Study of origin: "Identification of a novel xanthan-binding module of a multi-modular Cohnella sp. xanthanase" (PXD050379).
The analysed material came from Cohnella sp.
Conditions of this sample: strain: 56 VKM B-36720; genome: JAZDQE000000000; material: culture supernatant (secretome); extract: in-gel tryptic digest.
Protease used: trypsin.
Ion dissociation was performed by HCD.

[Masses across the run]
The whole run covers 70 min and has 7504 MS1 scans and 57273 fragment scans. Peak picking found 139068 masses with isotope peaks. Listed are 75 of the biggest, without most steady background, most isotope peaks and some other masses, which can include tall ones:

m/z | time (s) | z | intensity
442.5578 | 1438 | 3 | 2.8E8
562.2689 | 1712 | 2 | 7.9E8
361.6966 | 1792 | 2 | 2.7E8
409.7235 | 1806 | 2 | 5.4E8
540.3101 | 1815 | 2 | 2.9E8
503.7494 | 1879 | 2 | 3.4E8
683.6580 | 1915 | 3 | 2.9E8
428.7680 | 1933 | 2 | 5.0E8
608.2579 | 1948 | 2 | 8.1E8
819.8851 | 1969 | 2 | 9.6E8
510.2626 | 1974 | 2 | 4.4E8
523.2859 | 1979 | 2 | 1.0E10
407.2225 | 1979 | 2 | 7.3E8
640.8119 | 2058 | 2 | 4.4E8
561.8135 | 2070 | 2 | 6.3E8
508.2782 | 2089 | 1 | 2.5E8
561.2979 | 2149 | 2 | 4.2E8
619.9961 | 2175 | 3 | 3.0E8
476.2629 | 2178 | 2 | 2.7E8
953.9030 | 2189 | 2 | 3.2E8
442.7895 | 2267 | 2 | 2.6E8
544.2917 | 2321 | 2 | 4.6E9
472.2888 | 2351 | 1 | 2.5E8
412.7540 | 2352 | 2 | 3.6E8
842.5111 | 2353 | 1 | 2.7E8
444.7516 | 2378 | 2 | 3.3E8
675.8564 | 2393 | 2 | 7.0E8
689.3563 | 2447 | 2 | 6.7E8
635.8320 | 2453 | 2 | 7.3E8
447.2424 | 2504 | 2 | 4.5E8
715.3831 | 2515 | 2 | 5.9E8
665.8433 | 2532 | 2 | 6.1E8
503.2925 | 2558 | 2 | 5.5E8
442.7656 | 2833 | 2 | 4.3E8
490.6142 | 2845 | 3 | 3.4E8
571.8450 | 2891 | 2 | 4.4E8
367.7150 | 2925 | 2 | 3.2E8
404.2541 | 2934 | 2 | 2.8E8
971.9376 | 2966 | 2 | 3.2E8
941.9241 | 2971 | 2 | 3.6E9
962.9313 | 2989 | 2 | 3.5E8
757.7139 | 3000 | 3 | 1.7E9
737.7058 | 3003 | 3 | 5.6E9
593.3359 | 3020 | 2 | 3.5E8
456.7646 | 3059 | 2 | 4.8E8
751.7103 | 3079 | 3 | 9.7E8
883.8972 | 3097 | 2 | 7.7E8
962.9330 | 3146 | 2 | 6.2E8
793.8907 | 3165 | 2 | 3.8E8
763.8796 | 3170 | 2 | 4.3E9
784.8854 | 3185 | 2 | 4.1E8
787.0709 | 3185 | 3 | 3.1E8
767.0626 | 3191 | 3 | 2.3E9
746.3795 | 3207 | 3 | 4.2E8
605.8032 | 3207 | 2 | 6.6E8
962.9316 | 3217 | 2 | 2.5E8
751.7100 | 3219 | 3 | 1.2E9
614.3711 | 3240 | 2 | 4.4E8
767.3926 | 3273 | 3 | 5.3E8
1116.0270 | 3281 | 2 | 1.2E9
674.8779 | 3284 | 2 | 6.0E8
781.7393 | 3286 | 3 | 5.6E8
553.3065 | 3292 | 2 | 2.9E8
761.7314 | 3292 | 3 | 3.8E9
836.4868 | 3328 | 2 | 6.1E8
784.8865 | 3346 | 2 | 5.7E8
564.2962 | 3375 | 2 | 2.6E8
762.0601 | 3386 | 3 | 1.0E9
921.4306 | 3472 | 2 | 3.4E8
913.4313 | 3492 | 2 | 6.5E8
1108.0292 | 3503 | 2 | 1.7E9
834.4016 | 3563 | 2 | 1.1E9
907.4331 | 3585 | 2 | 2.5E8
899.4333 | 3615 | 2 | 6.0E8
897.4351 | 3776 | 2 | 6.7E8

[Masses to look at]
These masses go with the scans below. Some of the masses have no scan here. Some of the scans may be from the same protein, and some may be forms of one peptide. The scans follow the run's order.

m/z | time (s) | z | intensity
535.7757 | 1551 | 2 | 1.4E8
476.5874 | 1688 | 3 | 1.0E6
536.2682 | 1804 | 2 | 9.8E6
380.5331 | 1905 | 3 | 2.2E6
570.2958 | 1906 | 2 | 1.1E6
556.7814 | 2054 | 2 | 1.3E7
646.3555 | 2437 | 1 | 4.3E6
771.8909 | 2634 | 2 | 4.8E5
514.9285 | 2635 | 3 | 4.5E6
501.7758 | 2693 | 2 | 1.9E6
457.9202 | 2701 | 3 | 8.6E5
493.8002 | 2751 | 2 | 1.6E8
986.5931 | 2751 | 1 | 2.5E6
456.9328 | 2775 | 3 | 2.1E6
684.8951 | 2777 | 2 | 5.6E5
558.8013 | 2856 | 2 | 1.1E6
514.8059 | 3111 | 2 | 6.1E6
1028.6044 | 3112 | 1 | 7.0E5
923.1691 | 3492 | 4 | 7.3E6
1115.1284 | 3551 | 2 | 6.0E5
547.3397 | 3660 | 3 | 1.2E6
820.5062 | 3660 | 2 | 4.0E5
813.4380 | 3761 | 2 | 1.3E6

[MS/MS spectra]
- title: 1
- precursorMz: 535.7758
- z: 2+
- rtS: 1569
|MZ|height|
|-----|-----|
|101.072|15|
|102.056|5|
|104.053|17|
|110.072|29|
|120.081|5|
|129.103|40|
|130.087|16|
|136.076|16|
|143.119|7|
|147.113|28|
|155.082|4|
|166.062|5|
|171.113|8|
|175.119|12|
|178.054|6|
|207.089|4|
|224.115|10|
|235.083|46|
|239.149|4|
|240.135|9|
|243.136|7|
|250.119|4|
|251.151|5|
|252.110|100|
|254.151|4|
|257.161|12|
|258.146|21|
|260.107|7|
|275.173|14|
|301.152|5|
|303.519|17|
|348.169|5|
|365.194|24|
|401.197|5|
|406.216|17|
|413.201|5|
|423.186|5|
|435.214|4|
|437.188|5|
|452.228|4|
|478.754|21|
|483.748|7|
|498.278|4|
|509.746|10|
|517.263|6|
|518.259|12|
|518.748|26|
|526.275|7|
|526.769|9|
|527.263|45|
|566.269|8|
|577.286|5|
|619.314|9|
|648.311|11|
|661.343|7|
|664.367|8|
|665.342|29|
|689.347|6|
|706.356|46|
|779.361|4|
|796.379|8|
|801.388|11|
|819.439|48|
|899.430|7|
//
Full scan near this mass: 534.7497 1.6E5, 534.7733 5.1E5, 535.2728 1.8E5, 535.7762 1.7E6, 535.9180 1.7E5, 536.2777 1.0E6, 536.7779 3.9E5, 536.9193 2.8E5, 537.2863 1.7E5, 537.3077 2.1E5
Annotated peaks: 147.113: y1, 275.173: y2, 406.216: y3, 706.356: y6, 819.439: y7, 478.754: y8^2, 252.110: b2, 365.194: b3, 452.228: b4, 566.269: b5, 665.342: b6, 796.379: b7, 129.103: y1-H2O, 130.087: y1-NH3, 257.161: y2-H2O, 258.146: y2-NH3, 235.083: b2-NH3, 348.169: b3-NH3, 648.311: b6-NH3, 779.361: b7-NH3, 224.115: a2, 526.769: precursor-H2O^2, 527.263: precursor-NH3^2, 251.151: int(HI), 260.107: int(MQ), 301.152: int(SNV), 101.072: imm. Q, 104.053: imm. M, 110.072: imm. H
Putative peptide: NHISNVMQK, 99%

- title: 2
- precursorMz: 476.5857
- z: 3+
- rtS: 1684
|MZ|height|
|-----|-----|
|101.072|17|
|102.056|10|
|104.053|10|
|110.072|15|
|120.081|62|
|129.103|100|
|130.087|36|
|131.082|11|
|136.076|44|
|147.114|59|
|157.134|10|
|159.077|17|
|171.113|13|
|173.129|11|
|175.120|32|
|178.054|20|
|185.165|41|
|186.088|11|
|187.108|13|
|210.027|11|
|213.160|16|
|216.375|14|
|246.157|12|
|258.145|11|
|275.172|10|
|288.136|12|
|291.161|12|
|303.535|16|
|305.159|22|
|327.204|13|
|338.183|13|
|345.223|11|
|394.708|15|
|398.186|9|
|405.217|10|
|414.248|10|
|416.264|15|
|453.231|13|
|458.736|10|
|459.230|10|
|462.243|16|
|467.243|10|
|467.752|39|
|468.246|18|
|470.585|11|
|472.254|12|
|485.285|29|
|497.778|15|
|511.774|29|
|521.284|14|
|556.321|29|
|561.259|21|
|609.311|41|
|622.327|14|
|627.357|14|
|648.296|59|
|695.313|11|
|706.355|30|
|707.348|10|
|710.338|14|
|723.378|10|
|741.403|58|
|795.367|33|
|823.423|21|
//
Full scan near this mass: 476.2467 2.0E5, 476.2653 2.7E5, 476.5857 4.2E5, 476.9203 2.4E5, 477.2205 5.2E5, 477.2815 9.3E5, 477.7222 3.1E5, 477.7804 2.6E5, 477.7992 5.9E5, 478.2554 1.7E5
Compared with scan 1, this peptide measures about 357.20 Da heavier. The peaks in common include scan 1's y1, y2 and y6. Shifted by that mass: that scan's b2 to 609.311 (b5 here).
Annotated peaks: 147.114: y1, 275.172: y2, 706.355: y6, 472.254: b4, 609.311: b5, 305.159: b5^2, 405.217: b7^2, 462.243: b8^2, 511.774: b9^2, 129.103: y1-H2O, 130.087: y1-NH3, 258.145: y2-NH3, 453.231: b8-H2O^2, 173.129: a2, 470.585: precursor-H2O^3, 338.183: int(HIS), 101.072: imm. Q, 104.053: imm. M, 110.072: imm. H
Putative peptide: TVRN[+0.9840]HISNVMQK, 98%

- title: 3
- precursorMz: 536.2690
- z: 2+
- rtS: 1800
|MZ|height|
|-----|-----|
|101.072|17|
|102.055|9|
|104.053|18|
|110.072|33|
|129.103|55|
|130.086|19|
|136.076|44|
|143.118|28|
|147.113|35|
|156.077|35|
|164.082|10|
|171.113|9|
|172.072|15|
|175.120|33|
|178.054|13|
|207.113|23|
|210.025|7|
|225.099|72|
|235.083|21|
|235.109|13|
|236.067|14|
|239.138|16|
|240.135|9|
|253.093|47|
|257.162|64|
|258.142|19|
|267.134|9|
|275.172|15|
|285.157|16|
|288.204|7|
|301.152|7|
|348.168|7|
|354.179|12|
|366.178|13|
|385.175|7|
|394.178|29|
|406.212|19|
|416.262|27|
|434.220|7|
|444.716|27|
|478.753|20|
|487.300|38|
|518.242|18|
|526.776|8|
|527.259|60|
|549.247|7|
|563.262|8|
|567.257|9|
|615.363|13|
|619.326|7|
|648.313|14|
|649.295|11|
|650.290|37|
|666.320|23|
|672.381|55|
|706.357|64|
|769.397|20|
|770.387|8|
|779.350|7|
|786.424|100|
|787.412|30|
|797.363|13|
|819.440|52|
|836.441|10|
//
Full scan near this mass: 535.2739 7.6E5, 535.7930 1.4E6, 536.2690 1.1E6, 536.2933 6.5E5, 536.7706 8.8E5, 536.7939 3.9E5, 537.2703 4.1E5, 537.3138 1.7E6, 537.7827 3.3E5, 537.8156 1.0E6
Against scan 1, this peptide measures about 0.99 Da heavier. Shared peaks include that scan's y1, y2, y3, y6, y7 and y8^2. Shifted by that mass: that scan's b2 to 253.093, b3 to 366.178, b5 to 567.257, b6 to 666.320, b7 to 797.363.
Annotated peaks: 147.113: y1, 275.172: y2, 406.212: y3, 619.326: y5, 706.357: y6, 819.440: y7, 478.753: y8^2, 253.093: b2, 366.178: b3, 567.257: b5, 666.320: b6, 797.363: b7, 129.103: y1-H2O, 130.086: y1-NH3, 257.162: y2-H2O, 258.142: y2-NH3, 235.083: b2-H2O, 236.067: b2-NH3, 348.168: b3-H2O, 549.247: b5-H2O, 648.313: b6-H2O, 649.295: b6-NH3, 779.350: b7-H2O, 225.099: a2, 527.259: precursor-H2O^2, 301.152: int(SNV), 101.072: imm. Q, 104.053: imm. M, 110.072: imm. H
Putative peptide: N[+0.9840]HISNVMQK, 99%

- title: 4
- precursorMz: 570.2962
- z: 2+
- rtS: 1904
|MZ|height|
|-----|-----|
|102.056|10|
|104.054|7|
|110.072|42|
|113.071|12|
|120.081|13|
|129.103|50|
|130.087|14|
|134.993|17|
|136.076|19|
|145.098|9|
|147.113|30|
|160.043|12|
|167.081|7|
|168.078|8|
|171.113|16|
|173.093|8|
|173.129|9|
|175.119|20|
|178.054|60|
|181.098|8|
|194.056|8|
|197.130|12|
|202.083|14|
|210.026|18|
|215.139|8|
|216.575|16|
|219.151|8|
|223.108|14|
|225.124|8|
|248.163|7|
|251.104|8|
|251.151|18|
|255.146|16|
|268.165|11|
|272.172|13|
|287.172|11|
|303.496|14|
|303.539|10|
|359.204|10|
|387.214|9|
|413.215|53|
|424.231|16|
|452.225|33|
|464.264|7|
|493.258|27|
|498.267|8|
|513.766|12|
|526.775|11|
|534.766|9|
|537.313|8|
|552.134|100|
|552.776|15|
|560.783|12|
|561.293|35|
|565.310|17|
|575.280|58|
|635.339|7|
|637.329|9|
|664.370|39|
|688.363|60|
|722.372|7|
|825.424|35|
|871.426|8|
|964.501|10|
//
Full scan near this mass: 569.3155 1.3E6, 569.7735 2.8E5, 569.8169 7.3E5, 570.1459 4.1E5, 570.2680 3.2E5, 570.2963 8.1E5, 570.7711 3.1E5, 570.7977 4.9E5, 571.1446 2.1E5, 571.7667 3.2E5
Annotated peaks: 175.119: y1, 272.172: y2, 359.204: y3, 575.280: y5, 688.363: y6, 825.424: y7, 413.215: y7^2, 498.267: y9^2, 526.775: y10^2, 202.083: b3, 452.225: b5, 565.310: b6, 255.146: y2-NH3, 424.231: a5, 537.313: a6, 561.293: precursor-H2O^2, 102.056: imm. E, 110.072: imm. H
Putative peptide: SGGLHLSESPR, 99%

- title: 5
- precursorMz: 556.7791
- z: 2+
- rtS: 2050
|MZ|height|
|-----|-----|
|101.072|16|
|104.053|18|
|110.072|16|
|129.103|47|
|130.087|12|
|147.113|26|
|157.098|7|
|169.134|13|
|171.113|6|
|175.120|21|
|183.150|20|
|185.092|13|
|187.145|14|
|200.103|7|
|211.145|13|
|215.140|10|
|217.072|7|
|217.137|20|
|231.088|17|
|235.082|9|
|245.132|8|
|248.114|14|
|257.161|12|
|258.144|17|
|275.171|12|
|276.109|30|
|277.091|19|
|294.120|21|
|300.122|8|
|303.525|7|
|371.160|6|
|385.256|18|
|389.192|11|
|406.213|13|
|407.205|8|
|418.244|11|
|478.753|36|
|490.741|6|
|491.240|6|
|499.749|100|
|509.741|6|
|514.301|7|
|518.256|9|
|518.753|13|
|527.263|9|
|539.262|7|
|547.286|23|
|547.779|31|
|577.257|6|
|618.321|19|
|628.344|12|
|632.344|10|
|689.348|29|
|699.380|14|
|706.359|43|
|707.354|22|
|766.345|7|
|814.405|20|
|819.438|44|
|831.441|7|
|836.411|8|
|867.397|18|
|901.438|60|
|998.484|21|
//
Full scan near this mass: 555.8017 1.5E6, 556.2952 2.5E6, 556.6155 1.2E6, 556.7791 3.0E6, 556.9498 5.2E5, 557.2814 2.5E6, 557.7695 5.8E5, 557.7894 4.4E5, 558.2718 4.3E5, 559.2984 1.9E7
Relative to scan 1, this peptide measures about 42.01 Da heavier. Shared peaks include that scan's y1, y2, y3, y6, y7 and y8^2. Moved by the same mass: that scan's b2 to 294.120, b3 to 407.205, b6 to 707.354.
Annotated peaks: 147.113: y1, 275.171: y2, 406.213: y3, 706.359: y6, 819.438: y7, 478.753: y8^2, 294.120: b2, 407.205: b3, 707.354: b6, 129.103: y1-H2O, 130.087: y1-NH3, 257.161: y2-H2O, 258.144: y2-NH3, 276.109: b2-H2O, 277.091: b2-NH3, 389.192: b3-H2O, 689.348: b6-H2O, 547.779: precursor-H2O^2, 101.072: imm. Q, 104.053: imm. M, 110.072: imm. H
Putative peptide: [+42.0106]-NHISNVMQK, 85%

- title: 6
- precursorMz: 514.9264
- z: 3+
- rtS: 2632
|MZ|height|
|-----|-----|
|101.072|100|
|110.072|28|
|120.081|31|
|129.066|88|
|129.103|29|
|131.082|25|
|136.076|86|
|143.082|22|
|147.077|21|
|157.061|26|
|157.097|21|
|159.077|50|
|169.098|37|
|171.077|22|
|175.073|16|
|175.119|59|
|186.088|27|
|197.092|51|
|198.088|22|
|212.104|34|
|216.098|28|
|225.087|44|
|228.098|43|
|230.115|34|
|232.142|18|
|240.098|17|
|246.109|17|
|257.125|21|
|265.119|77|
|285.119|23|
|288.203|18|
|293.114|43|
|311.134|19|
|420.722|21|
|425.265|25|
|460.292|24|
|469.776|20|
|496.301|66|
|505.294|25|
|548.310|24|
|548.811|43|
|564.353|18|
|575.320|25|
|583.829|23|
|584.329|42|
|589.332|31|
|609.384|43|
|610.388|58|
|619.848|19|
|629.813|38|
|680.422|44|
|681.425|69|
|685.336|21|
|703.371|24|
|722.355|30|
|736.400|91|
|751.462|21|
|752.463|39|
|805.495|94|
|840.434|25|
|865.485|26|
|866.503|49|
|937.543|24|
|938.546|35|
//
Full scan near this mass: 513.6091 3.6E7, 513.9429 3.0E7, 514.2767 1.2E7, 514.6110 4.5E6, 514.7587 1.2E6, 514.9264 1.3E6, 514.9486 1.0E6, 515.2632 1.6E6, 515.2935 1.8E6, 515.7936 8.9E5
Annotated peaks: 175.119: y1, 232.142: y2, 575.320: y5, 703.371: y6, 840.434: y7, 420.722: y7^2, 629.813: y11^2, 722.355: y13^2, 157.097: b2, 685.336: b7-H2O, 129.103: a2, 101.072: imm. Q, 110.072: imm. H, 120.081: imm. F
Putative peptide: VGQGFDVHQLTEGR, 99%

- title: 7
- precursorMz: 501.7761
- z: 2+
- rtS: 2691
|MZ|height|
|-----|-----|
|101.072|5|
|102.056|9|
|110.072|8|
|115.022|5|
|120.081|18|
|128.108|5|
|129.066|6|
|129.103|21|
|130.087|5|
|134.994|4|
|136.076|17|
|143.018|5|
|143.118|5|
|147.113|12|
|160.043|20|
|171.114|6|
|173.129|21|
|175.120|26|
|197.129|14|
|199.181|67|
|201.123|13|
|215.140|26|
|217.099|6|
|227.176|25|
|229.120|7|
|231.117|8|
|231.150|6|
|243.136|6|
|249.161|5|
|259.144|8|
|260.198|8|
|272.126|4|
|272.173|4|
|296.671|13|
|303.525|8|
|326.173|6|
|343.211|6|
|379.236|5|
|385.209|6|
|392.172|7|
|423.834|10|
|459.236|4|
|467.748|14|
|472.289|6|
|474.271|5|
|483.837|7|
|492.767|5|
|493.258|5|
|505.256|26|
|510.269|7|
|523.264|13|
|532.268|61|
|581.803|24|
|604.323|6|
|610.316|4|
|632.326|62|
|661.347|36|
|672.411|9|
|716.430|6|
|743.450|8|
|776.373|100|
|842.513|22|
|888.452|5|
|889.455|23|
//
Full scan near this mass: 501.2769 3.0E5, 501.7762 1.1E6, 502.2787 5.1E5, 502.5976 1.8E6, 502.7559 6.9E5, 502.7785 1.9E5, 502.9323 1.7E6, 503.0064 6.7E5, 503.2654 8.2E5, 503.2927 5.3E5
Annotated peaks: 175.120: y1, 392.172: y3, 505.256: y4, 604.323: y5, 661.347: y6, 776.373: y7, 889.455: y8, 227.176: b2, 199.181: a2, 492.767: precursor-H2O^2, 493.258: precursor-NH3^2, 272.126: int(DGV), 385.209: int(LDGV)
Putative peptide: ILDGVIC[+57.0215]GR, 99%

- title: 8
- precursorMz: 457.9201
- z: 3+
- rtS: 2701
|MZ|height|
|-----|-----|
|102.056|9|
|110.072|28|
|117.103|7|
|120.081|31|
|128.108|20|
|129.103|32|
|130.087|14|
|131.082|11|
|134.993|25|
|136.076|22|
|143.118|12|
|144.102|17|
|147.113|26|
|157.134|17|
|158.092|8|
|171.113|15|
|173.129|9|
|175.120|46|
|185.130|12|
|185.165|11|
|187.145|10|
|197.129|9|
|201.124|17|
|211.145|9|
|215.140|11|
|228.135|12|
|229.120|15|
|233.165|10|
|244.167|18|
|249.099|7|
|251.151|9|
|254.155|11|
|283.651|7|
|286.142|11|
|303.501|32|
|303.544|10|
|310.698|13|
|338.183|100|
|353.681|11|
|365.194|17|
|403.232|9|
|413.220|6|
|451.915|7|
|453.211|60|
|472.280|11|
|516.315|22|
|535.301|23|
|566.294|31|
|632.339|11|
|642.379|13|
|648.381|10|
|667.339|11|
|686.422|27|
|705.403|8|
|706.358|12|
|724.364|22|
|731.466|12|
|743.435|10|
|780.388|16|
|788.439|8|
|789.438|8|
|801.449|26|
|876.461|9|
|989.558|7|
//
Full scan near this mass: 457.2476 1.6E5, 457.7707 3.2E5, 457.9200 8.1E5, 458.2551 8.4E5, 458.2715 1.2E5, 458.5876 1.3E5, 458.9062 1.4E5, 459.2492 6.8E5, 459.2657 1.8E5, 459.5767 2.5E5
Annotated peaks: 175.120: y1, 338.183: y2, 453.211: y3, 566.294: y4, 283.651: y4^2, 667.339: y5, 724.364: y6, 228.135: b2, 365.194: b3, 535.301: b5, 648.381: b6, 705.403: b7, 158.092: y1-NH3, 706.358: y6-H2O, 353.681: y6-H2O^2, 876.461: y8-H2O, 788.439: b8-H2O, 451.915: precursor-H2O^3, 143.118: int(LG-CO), 171.113: int(LG), 187.145: int(TL-CO), 197.129: int(TL-H2O), 201.124: int(LD-CO), 215.140: int(TL), 229.120: int(LD), 251.151: int(HL), 110.072: imm. H, 136.076: imm. Y
Putative peptide: VQHLGLGTLDYR, 99%

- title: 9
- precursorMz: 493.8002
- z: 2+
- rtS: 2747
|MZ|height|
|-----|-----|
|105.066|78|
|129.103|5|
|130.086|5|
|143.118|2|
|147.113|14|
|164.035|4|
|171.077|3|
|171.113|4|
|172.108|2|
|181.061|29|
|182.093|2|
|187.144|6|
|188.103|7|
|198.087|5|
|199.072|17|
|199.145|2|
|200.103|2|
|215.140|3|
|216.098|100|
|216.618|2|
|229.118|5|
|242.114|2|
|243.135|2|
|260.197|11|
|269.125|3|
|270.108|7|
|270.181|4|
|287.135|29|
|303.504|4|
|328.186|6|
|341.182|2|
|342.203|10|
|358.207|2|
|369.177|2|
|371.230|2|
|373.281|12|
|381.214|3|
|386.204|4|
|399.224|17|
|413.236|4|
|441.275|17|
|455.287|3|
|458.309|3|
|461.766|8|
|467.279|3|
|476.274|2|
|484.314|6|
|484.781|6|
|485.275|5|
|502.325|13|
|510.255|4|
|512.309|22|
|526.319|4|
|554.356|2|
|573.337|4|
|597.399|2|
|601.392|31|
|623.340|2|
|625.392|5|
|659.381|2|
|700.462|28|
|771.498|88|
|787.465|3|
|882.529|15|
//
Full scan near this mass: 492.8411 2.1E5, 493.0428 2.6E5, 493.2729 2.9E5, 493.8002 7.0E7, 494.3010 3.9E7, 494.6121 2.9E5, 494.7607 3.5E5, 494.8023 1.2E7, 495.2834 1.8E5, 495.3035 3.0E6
Annotated peaks: 147.113: y1, 260.197: y2, 373.281: y3, 502.325: y4, 601.392: y5, 700.462: y6, 771.498: y7, 216.098: b2, 287.135: b3, 386.204: b4, 485.275: b5, 129.103: y1-H2O, 130.086: y1-NH3, 484.314: y4-H2O, 882.529: y8-NH3, 441.275: y8-H2O^2, 198.087: b2-H2O, 199.072: b2-NH3, 269.125: b3-H2O, 270.108: b3-NH3, 369.177: b4-NH3, 188.103: a2, 358.207: a4, 143.118: int(AV-CO), 171.113: int(AV), 172.108: int(QA-CO), 199.145: int(VV), 200.103: int(QA), 215.140: int(EL-CO), 229.118: int(VE), 243.135: int(EL), 270.181: int(AVV), 328.186: int(VVE), 342.203: int(VEL), 399.224: int(AVVE), 455.287: int(VELI)
Putative peptide: SQAVVELIK, 99%

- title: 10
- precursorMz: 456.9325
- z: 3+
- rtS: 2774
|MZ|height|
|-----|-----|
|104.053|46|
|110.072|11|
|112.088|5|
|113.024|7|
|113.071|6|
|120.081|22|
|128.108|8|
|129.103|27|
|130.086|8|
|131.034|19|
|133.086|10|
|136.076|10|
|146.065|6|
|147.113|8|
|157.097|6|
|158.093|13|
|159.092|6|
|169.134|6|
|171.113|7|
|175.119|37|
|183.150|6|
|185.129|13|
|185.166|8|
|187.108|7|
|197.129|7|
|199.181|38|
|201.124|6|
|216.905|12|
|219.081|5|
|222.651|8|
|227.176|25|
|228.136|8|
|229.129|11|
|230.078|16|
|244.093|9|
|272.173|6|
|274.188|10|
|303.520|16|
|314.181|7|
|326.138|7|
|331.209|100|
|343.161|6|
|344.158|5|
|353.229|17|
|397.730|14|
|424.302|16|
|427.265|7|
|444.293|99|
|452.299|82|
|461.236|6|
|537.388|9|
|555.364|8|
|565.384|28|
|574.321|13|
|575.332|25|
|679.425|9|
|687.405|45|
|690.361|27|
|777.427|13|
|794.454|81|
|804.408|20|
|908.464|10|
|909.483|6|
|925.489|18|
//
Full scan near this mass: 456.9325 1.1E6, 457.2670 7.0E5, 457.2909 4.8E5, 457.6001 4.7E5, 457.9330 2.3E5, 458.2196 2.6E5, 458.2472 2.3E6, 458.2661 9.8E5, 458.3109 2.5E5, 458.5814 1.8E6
Annotated peaks: 175.119: y1, 274.188: y2, 331.209: y3, 444.293: y4, 222.651: y4^2, 575.332: y5, 690.361: y6, 804.408: y7, 353.229: b3, 452.299: b4, 565.384: b5, 679.425: b6, 794.454: b7, 397.730: b7^2, 925.489: b8, 158.093: y1-NH3, 314.181: y3-NH3, 427.265: y4-NH3, 777.427: b7-NH3, 908.464: b8-NH3, 424.302: a4, 537.388: a5, 129.103: int(GV-CO), 157.097: int(GV), 169.134: int(PV-CO), 171.113: int(IG), 197.129: int(PV), 228.136: int(IN), 230.078: int(ND), 343.161: int(IND), 104.053: imm. M, 112.088: imm. R-NH3
Putative peptide: RPVVINDMIGVR, 99%

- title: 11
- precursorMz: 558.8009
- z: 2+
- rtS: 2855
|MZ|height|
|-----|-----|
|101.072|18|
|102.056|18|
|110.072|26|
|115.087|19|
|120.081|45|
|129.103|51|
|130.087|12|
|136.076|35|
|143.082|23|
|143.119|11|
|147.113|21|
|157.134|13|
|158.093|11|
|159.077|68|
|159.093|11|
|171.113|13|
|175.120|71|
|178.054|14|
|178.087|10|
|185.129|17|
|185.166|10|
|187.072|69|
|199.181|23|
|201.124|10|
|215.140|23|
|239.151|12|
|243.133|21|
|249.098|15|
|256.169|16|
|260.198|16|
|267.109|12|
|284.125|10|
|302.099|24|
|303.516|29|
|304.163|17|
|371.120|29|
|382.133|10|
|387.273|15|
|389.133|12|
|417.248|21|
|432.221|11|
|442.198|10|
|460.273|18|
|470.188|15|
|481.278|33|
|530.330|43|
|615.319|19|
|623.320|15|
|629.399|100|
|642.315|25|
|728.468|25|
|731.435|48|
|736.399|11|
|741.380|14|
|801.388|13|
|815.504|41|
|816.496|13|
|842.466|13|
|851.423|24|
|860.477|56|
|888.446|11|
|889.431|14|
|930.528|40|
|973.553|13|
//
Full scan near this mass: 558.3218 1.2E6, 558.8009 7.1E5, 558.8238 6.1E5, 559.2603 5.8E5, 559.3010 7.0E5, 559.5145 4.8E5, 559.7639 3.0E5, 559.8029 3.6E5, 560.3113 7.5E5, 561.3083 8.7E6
Annotated peaks: 175.120: y1, 304.163: y2, 417.248: y3, 530.330: y4, 629.399: y5, 728.468: y6, 815.504: y7, 930.528: y8, 187.072: b2, 302.099: b3, 389.133: b4, 158.093: y1-NH3, 371.120: b4-H2O, 470.188: b5-H2O, 159.077: a2, 102.056: imm. E
Putative peptide: DADSVVLLER, 99%

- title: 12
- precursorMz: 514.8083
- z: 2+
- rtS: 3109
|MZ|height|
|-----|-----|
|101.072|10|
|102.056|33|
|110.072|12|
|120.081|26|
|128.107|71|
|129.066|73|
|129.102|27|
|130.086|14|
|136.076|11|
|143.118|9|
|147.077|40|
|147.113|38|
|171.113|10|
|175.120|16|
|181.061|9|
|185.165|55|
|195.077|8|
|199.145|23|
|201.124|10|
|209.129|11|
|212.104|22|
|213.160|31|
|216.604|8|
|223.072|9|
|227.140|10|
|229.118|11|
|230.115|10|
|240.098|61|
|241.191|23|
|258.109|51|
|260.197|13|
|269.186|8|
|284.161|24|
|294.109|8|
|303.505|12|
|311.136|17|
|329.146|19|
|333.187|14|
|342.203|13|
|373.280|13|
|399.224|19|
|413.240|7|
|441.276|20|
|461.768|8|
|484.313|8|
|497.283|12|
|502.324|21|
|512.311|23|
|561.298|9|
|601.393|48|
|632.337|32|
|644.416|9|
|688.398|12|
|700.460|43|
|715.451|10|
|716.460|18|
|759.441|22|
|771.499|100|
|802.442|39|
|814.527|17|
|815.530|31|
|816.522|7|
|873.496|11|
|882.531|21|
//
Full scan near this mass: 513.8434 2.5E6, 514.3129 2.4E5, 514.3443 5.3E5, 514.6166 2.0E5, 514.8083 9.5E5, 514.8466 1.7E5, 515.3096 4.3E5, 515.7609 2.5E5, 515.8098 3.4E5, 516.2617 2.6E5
Relative to scan 9, the neutral mass is about 42.02 Da heavier. Shared peaks include scan 9's y1, y2, y3, y4, y5, y6 and y7. Moved by the same mass: scan 9's b2 to 258.109, b3 to 329.146.
Annotated peaks: 147.113: y1, 260.197: y2, 373.280: y3, 502.324: y4, 601.393: y5, 700.460: y6, 771.499: y7, 258.109: b2, 329.146: b3, 129.102: y1-H2O, 130.086: y1-NH3, 484.313: y4-H2O, 882.531: y8-NH3, 441.276: y8-H2O^2, 240.098: b2-H2O, 311.136: b3-H2O, 102.056: a1, 230.115: a2, 342.203: int(VEL), 399.224: int(AVVE), 101.072: imm. Q
Putative peptide: [+42.0106]-SQAVVELIK, 90%

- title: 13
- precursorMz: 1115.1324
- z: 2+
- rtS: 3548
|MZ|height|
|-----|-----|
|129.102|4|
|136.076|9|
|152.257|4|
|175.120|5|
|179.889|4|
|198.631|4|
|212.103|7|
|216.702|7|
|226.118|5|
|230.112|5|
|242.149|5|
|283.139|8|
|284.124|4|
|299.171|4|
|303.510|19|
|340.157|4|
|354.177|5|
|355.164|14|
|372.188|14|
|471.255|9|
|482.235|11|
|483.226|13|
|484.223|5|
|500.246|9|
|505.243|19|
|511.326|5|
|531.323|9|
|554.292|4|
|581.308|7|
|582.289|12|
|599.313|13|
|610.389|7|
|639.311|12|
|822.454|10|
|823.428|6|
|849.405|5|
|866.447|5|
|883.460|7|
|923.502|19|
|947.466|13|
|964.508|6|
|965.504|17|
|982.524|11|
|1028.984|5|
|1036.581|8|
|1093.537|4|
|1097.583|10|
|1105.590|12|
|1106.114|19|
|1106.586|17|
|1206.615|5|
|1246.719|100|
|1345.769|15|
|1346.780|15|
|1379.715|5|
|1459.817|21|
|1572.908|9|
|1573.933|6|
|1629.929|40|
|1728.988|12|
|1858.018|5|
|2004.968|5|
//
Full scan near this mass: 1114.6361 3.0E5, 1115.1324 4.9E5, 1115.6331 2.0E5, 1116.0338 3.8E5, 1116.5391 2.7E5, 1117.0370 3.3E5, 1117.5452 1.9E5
Annotated peaks: 175.120: y1, 531.323: y5, 822.454: y7, 923.502: y8, 1036.581: y9, 1246.719: y11, 1345.769: y12, 1459.817: y13, 1572.908: y14, 1629.929: y15, 1728.988: y16, 230.112: b2, 372.188: b4, 500.246: b5, 599.313: b6, 883.460: b9, 982.524: b10, 212.103: b2-H2O, 283.139: b3-H2O, 284.124: b3-NH3, 354.177: b4-H2O, 355.164: b4-NH3, 482.235: b5-H2O, 483.226: b5-NH3, 581.308: b6-H2O, 582.289: b6-NH3, 639.311: b7-NH3, 866.447: b9-NH3, 964.508: b10-H2O, 965.504: b10-NH3, 1106.114: precursor-NH3^2, 299.171: int(AQV), 136.076: imm. Y, 1346.780: y12 isotope
Putative peptide: QTAAQVGLNVPLITYQGSLVR isolated at M+1, 99%

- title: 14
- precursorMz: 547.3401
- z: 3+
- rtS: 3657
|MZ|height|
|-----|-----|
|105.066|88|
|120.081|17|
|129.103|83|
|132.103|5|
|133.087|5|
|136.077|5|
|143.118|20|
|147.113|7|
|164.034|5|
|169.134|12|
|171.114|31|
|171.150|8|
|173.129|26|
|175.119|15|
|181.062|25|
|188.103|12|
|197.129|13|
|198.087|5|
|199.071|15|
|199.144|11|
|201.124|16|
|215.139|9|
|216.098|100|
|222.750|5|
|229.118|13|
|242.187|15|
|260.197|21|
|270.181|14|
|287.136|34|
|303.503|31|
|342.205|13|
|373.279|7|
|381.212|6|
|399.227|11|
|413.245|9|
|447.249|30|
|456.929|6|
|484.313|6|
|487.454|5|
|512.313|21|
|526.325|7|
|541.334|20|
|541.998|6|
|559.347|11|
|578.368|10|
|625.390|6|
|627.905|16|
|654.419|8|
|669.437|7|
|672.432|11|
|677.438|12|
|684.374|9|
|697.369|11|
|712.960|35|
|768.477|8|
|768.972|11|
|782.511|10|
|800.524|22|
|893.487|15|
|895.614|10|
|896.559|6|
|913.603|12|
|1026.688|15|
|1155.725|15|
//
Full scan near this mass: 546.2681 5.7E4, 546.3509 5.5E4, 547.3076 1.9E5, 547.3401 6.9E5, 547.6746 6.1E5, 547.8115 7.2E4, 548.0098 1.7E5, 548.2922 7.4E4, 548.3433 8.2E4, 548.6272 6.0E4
Compared with scan 9, the neutral mass is about 653.41 Da heavier. Shared peaks include scan 9's b2 and b3. Shifted by that mass: that scan's y1 to 800.524 (y7 here), y2 to 913.603 (y8 here), y3 to 1026.688 (y9 here), y4 to 1155.725 (y10 here).
Annotated peaks: 132.103: y1, 260.197: y2, 373.279: y3, 559.347: y5, 672.432: y6, 800.524: y7, 913.603: y8, 1026.688: y9, 1155.725: y10, 578.368: y10^2, 627.905: y11^2, 677.438: y12^2, 712.960: y13^2, 216.098: b2, 287.136: b3, 541.334: b10^2, 242.187: y2-H2O, 484.313: y4-H2O, 654.419: y6-H2O, 782.511: y7-H2O, 895.614: y8-H2O, 768.477: y14-NH3^2, 198.087: b2-H2O, 199.071: b2-NH3, 188.103: a2, 270.181: int(AVV), 342.205: int(VEL), 399.227: int(AVVE)
Putative peptide: SQAVVELIKLGELKI, 99%

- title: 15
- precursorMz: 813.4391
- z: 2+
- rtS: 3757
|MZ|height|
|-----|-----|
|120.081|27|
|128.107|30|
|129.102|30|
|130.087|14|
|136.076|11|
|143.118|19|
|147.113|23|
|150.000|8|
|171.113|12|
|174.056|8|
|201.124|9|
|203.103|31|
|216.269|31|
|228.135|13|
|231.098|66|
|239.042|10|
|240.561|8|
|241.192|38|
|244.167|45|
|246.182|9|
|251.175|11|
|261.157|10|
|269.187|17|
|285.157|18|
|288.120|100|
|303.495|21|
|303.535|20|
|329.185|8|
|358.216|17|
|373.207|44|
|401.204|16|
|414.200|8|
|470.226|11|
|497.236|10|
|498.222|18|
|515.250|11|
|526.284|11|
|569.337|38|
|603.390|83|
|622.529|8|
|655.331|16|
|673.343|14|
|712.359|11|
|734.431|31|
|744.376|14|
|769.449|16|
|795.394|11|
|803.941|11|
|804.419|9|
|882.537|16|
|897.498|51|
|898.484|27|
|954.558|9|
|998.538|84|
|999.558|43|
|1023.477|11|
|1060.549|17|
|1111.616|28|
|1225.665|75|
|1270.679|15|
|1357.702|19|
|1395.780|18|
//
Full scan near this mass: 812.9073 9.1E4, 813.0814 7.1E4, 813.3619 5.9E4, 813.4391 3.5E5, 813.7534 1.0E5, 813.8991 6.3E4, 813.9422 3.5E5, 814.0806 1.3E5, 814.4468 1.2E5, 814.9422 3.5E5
Annotated peaks: 147.113: y1, 246.182: y2, 603.390: y5, 734.431: y6, 897.498: y7, 998.538: y8, 1111.616: y9, 1225.665: y10, 1395.780: y12, 231.098: b2, 288.120: b3, 401.204: b4, 515.250: b5, 1023.477: b9, 129.102: y1-H2O, 130.087: y1-NH3, 497.236: b5-H2O, 498.222: b5-NH3, 712.359: b7-NH3, 203.103: a2, 373.207: a4, 804.419: precursor-H2O^2, 143.118: int(GI-CO), 171.113: int(GI), 228.135: int(IN), 285.157: int(GIN), 329.185: int(NLT), 358.216: int(PFL), 414.200: int(EGIN), 120.081: imm. F, 136.076: imm. Y
Putative peptide: TEGINLTYMPFLVK, 99%

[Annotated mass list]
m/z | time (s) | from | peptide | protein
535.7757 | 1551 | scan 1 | NHISNVMQK | LuxR family transcriptional regulator of spore coat protein (A0A3D9JNH4)
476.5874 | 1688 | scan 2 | TVRN[+0.9840]HISNVMQK | LuxR family transcriptional regulator of spore coat protein (A0A3D9JNH4)
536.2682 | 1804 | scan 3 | N[+0.9840]HISNVMQK | LuxR family transcriptional regulator of spore coat protein (A0A3D9JNH4)
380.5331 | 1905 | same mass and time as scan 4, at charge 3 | SGGLHLSESPR | Dihydrolipoamide acetyltransferase component of pyruvate dehydrogenase complex (A0ABT6TGE0)
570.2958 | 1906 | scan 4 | SGGLHLSESPR | Dihydrolipoamide acetyltransferase component of pyruvate dehydrogenase complex (A0ABT6TGE0)
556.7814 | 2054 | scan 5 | [+42.0106]-NHISNVMQK | LuxR family transcriptional regulator of spore coat protein (A0A3D9JNH4)
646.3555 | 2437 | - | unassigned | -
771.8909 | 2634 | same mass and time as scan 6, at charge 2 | VGQGFDVHQLTEGR | ispF
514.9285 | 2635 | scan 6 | VGQGFDVHQLTEGR | ispF
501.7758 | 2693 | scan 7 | ILDGVIC[+57.0215]GR | Dihydrolipoamide acetyltransferase component of pyruvate dehydrogenase complex (A0ABT6TGE0)
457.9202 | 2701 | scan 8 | VQHLGLGTLDYR | rnc
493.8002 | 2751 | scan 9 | SQAVVELIK | LuxR family transcriptional regulator of spore coat protein (A0A3D9JNH4)
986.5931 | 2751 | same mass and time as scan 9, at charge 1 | SQAVVELIK | LuxR family transcriptional regulator of spore coat protein (A0A3D9JNH4)
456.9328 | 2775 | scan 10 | RPVVINDMIGVR | Dihydrolipoamide acetyltransferase component of pyruvate dehydrogenase complex (A0ABT6TGE0)
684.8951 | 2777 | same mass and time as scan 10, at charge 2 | RPVVINDMIGVR | Dihydrolipoamide acetyltransferase component of pyruvate dehydrogenase complex (A0ABT6TGE0)
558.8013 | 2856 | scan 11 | DADSVVLLER | ispF
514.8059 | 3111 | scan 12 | [+42.0106]-SQAVVELIK | LuxR family transcriptional regulator of spore coat protein (A0A3D9JNH4)
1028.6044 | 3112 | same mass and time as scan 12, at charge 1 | [+42.0106]-SQAVVELIK | LuxR family transcriptional regulator of spore coat protein (A0A3D9JNH4)
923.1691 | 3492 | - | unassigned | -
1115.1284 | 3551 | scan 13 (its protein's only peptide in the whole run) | QTAAQVGLNVPLITYQGSLVR isolated at M+1 | Cof-type HAD-IIB family hydrolase (A0ABT6TMR2) (rests on one peptide)
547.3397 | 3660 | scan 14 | SQAVVELIKLGELKI | LuxR family transcriptional regulator of spore coat protein (A0A3D9JNH4)
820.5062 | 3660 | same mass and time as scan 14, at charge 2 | SQAVVELIKLGELKI | LuxR family transcriptional regulator of spore coat protein (A0A3D9JNH4)
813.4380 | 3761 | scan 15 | TEGINLTYMPFLVK | Dihydrolipoamide acetyltransferase component of pyruvate dehydrogenase complex (A0ABT6TGE0)

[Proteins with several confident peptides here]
- Scans 1, 2, 3, 5, 9, 12 and 14: 4 peptides of LuxR family transcriptional regulator of spore coat protein (DFP98_115180, A0A3D9JNH4, Cohnella phaseoli). These scans cover residues 42-53 and 60-74 of its 74 residues.
- Scans 4, 7, 10 and 15: 4 peptides of Dihydrolipoamide acetyltransferase component of pyruvate dehydrogenase complex (KB449_10450, A0ABT6TGE0, Cohnella hashimotonis). These scans cover residues 219-229, 296-309, 423-434 and 447-455 of its 474 residues.
- Scans 6 and 11: 2 peptides of 2-C-methyl-D-erythritol 2,4-cyclodiphosphate synthase (ispF, A0ABT6T9V0, Cohnella hashimotonis). These scans cover residues 4-17 and 71-80 of its 159 residues.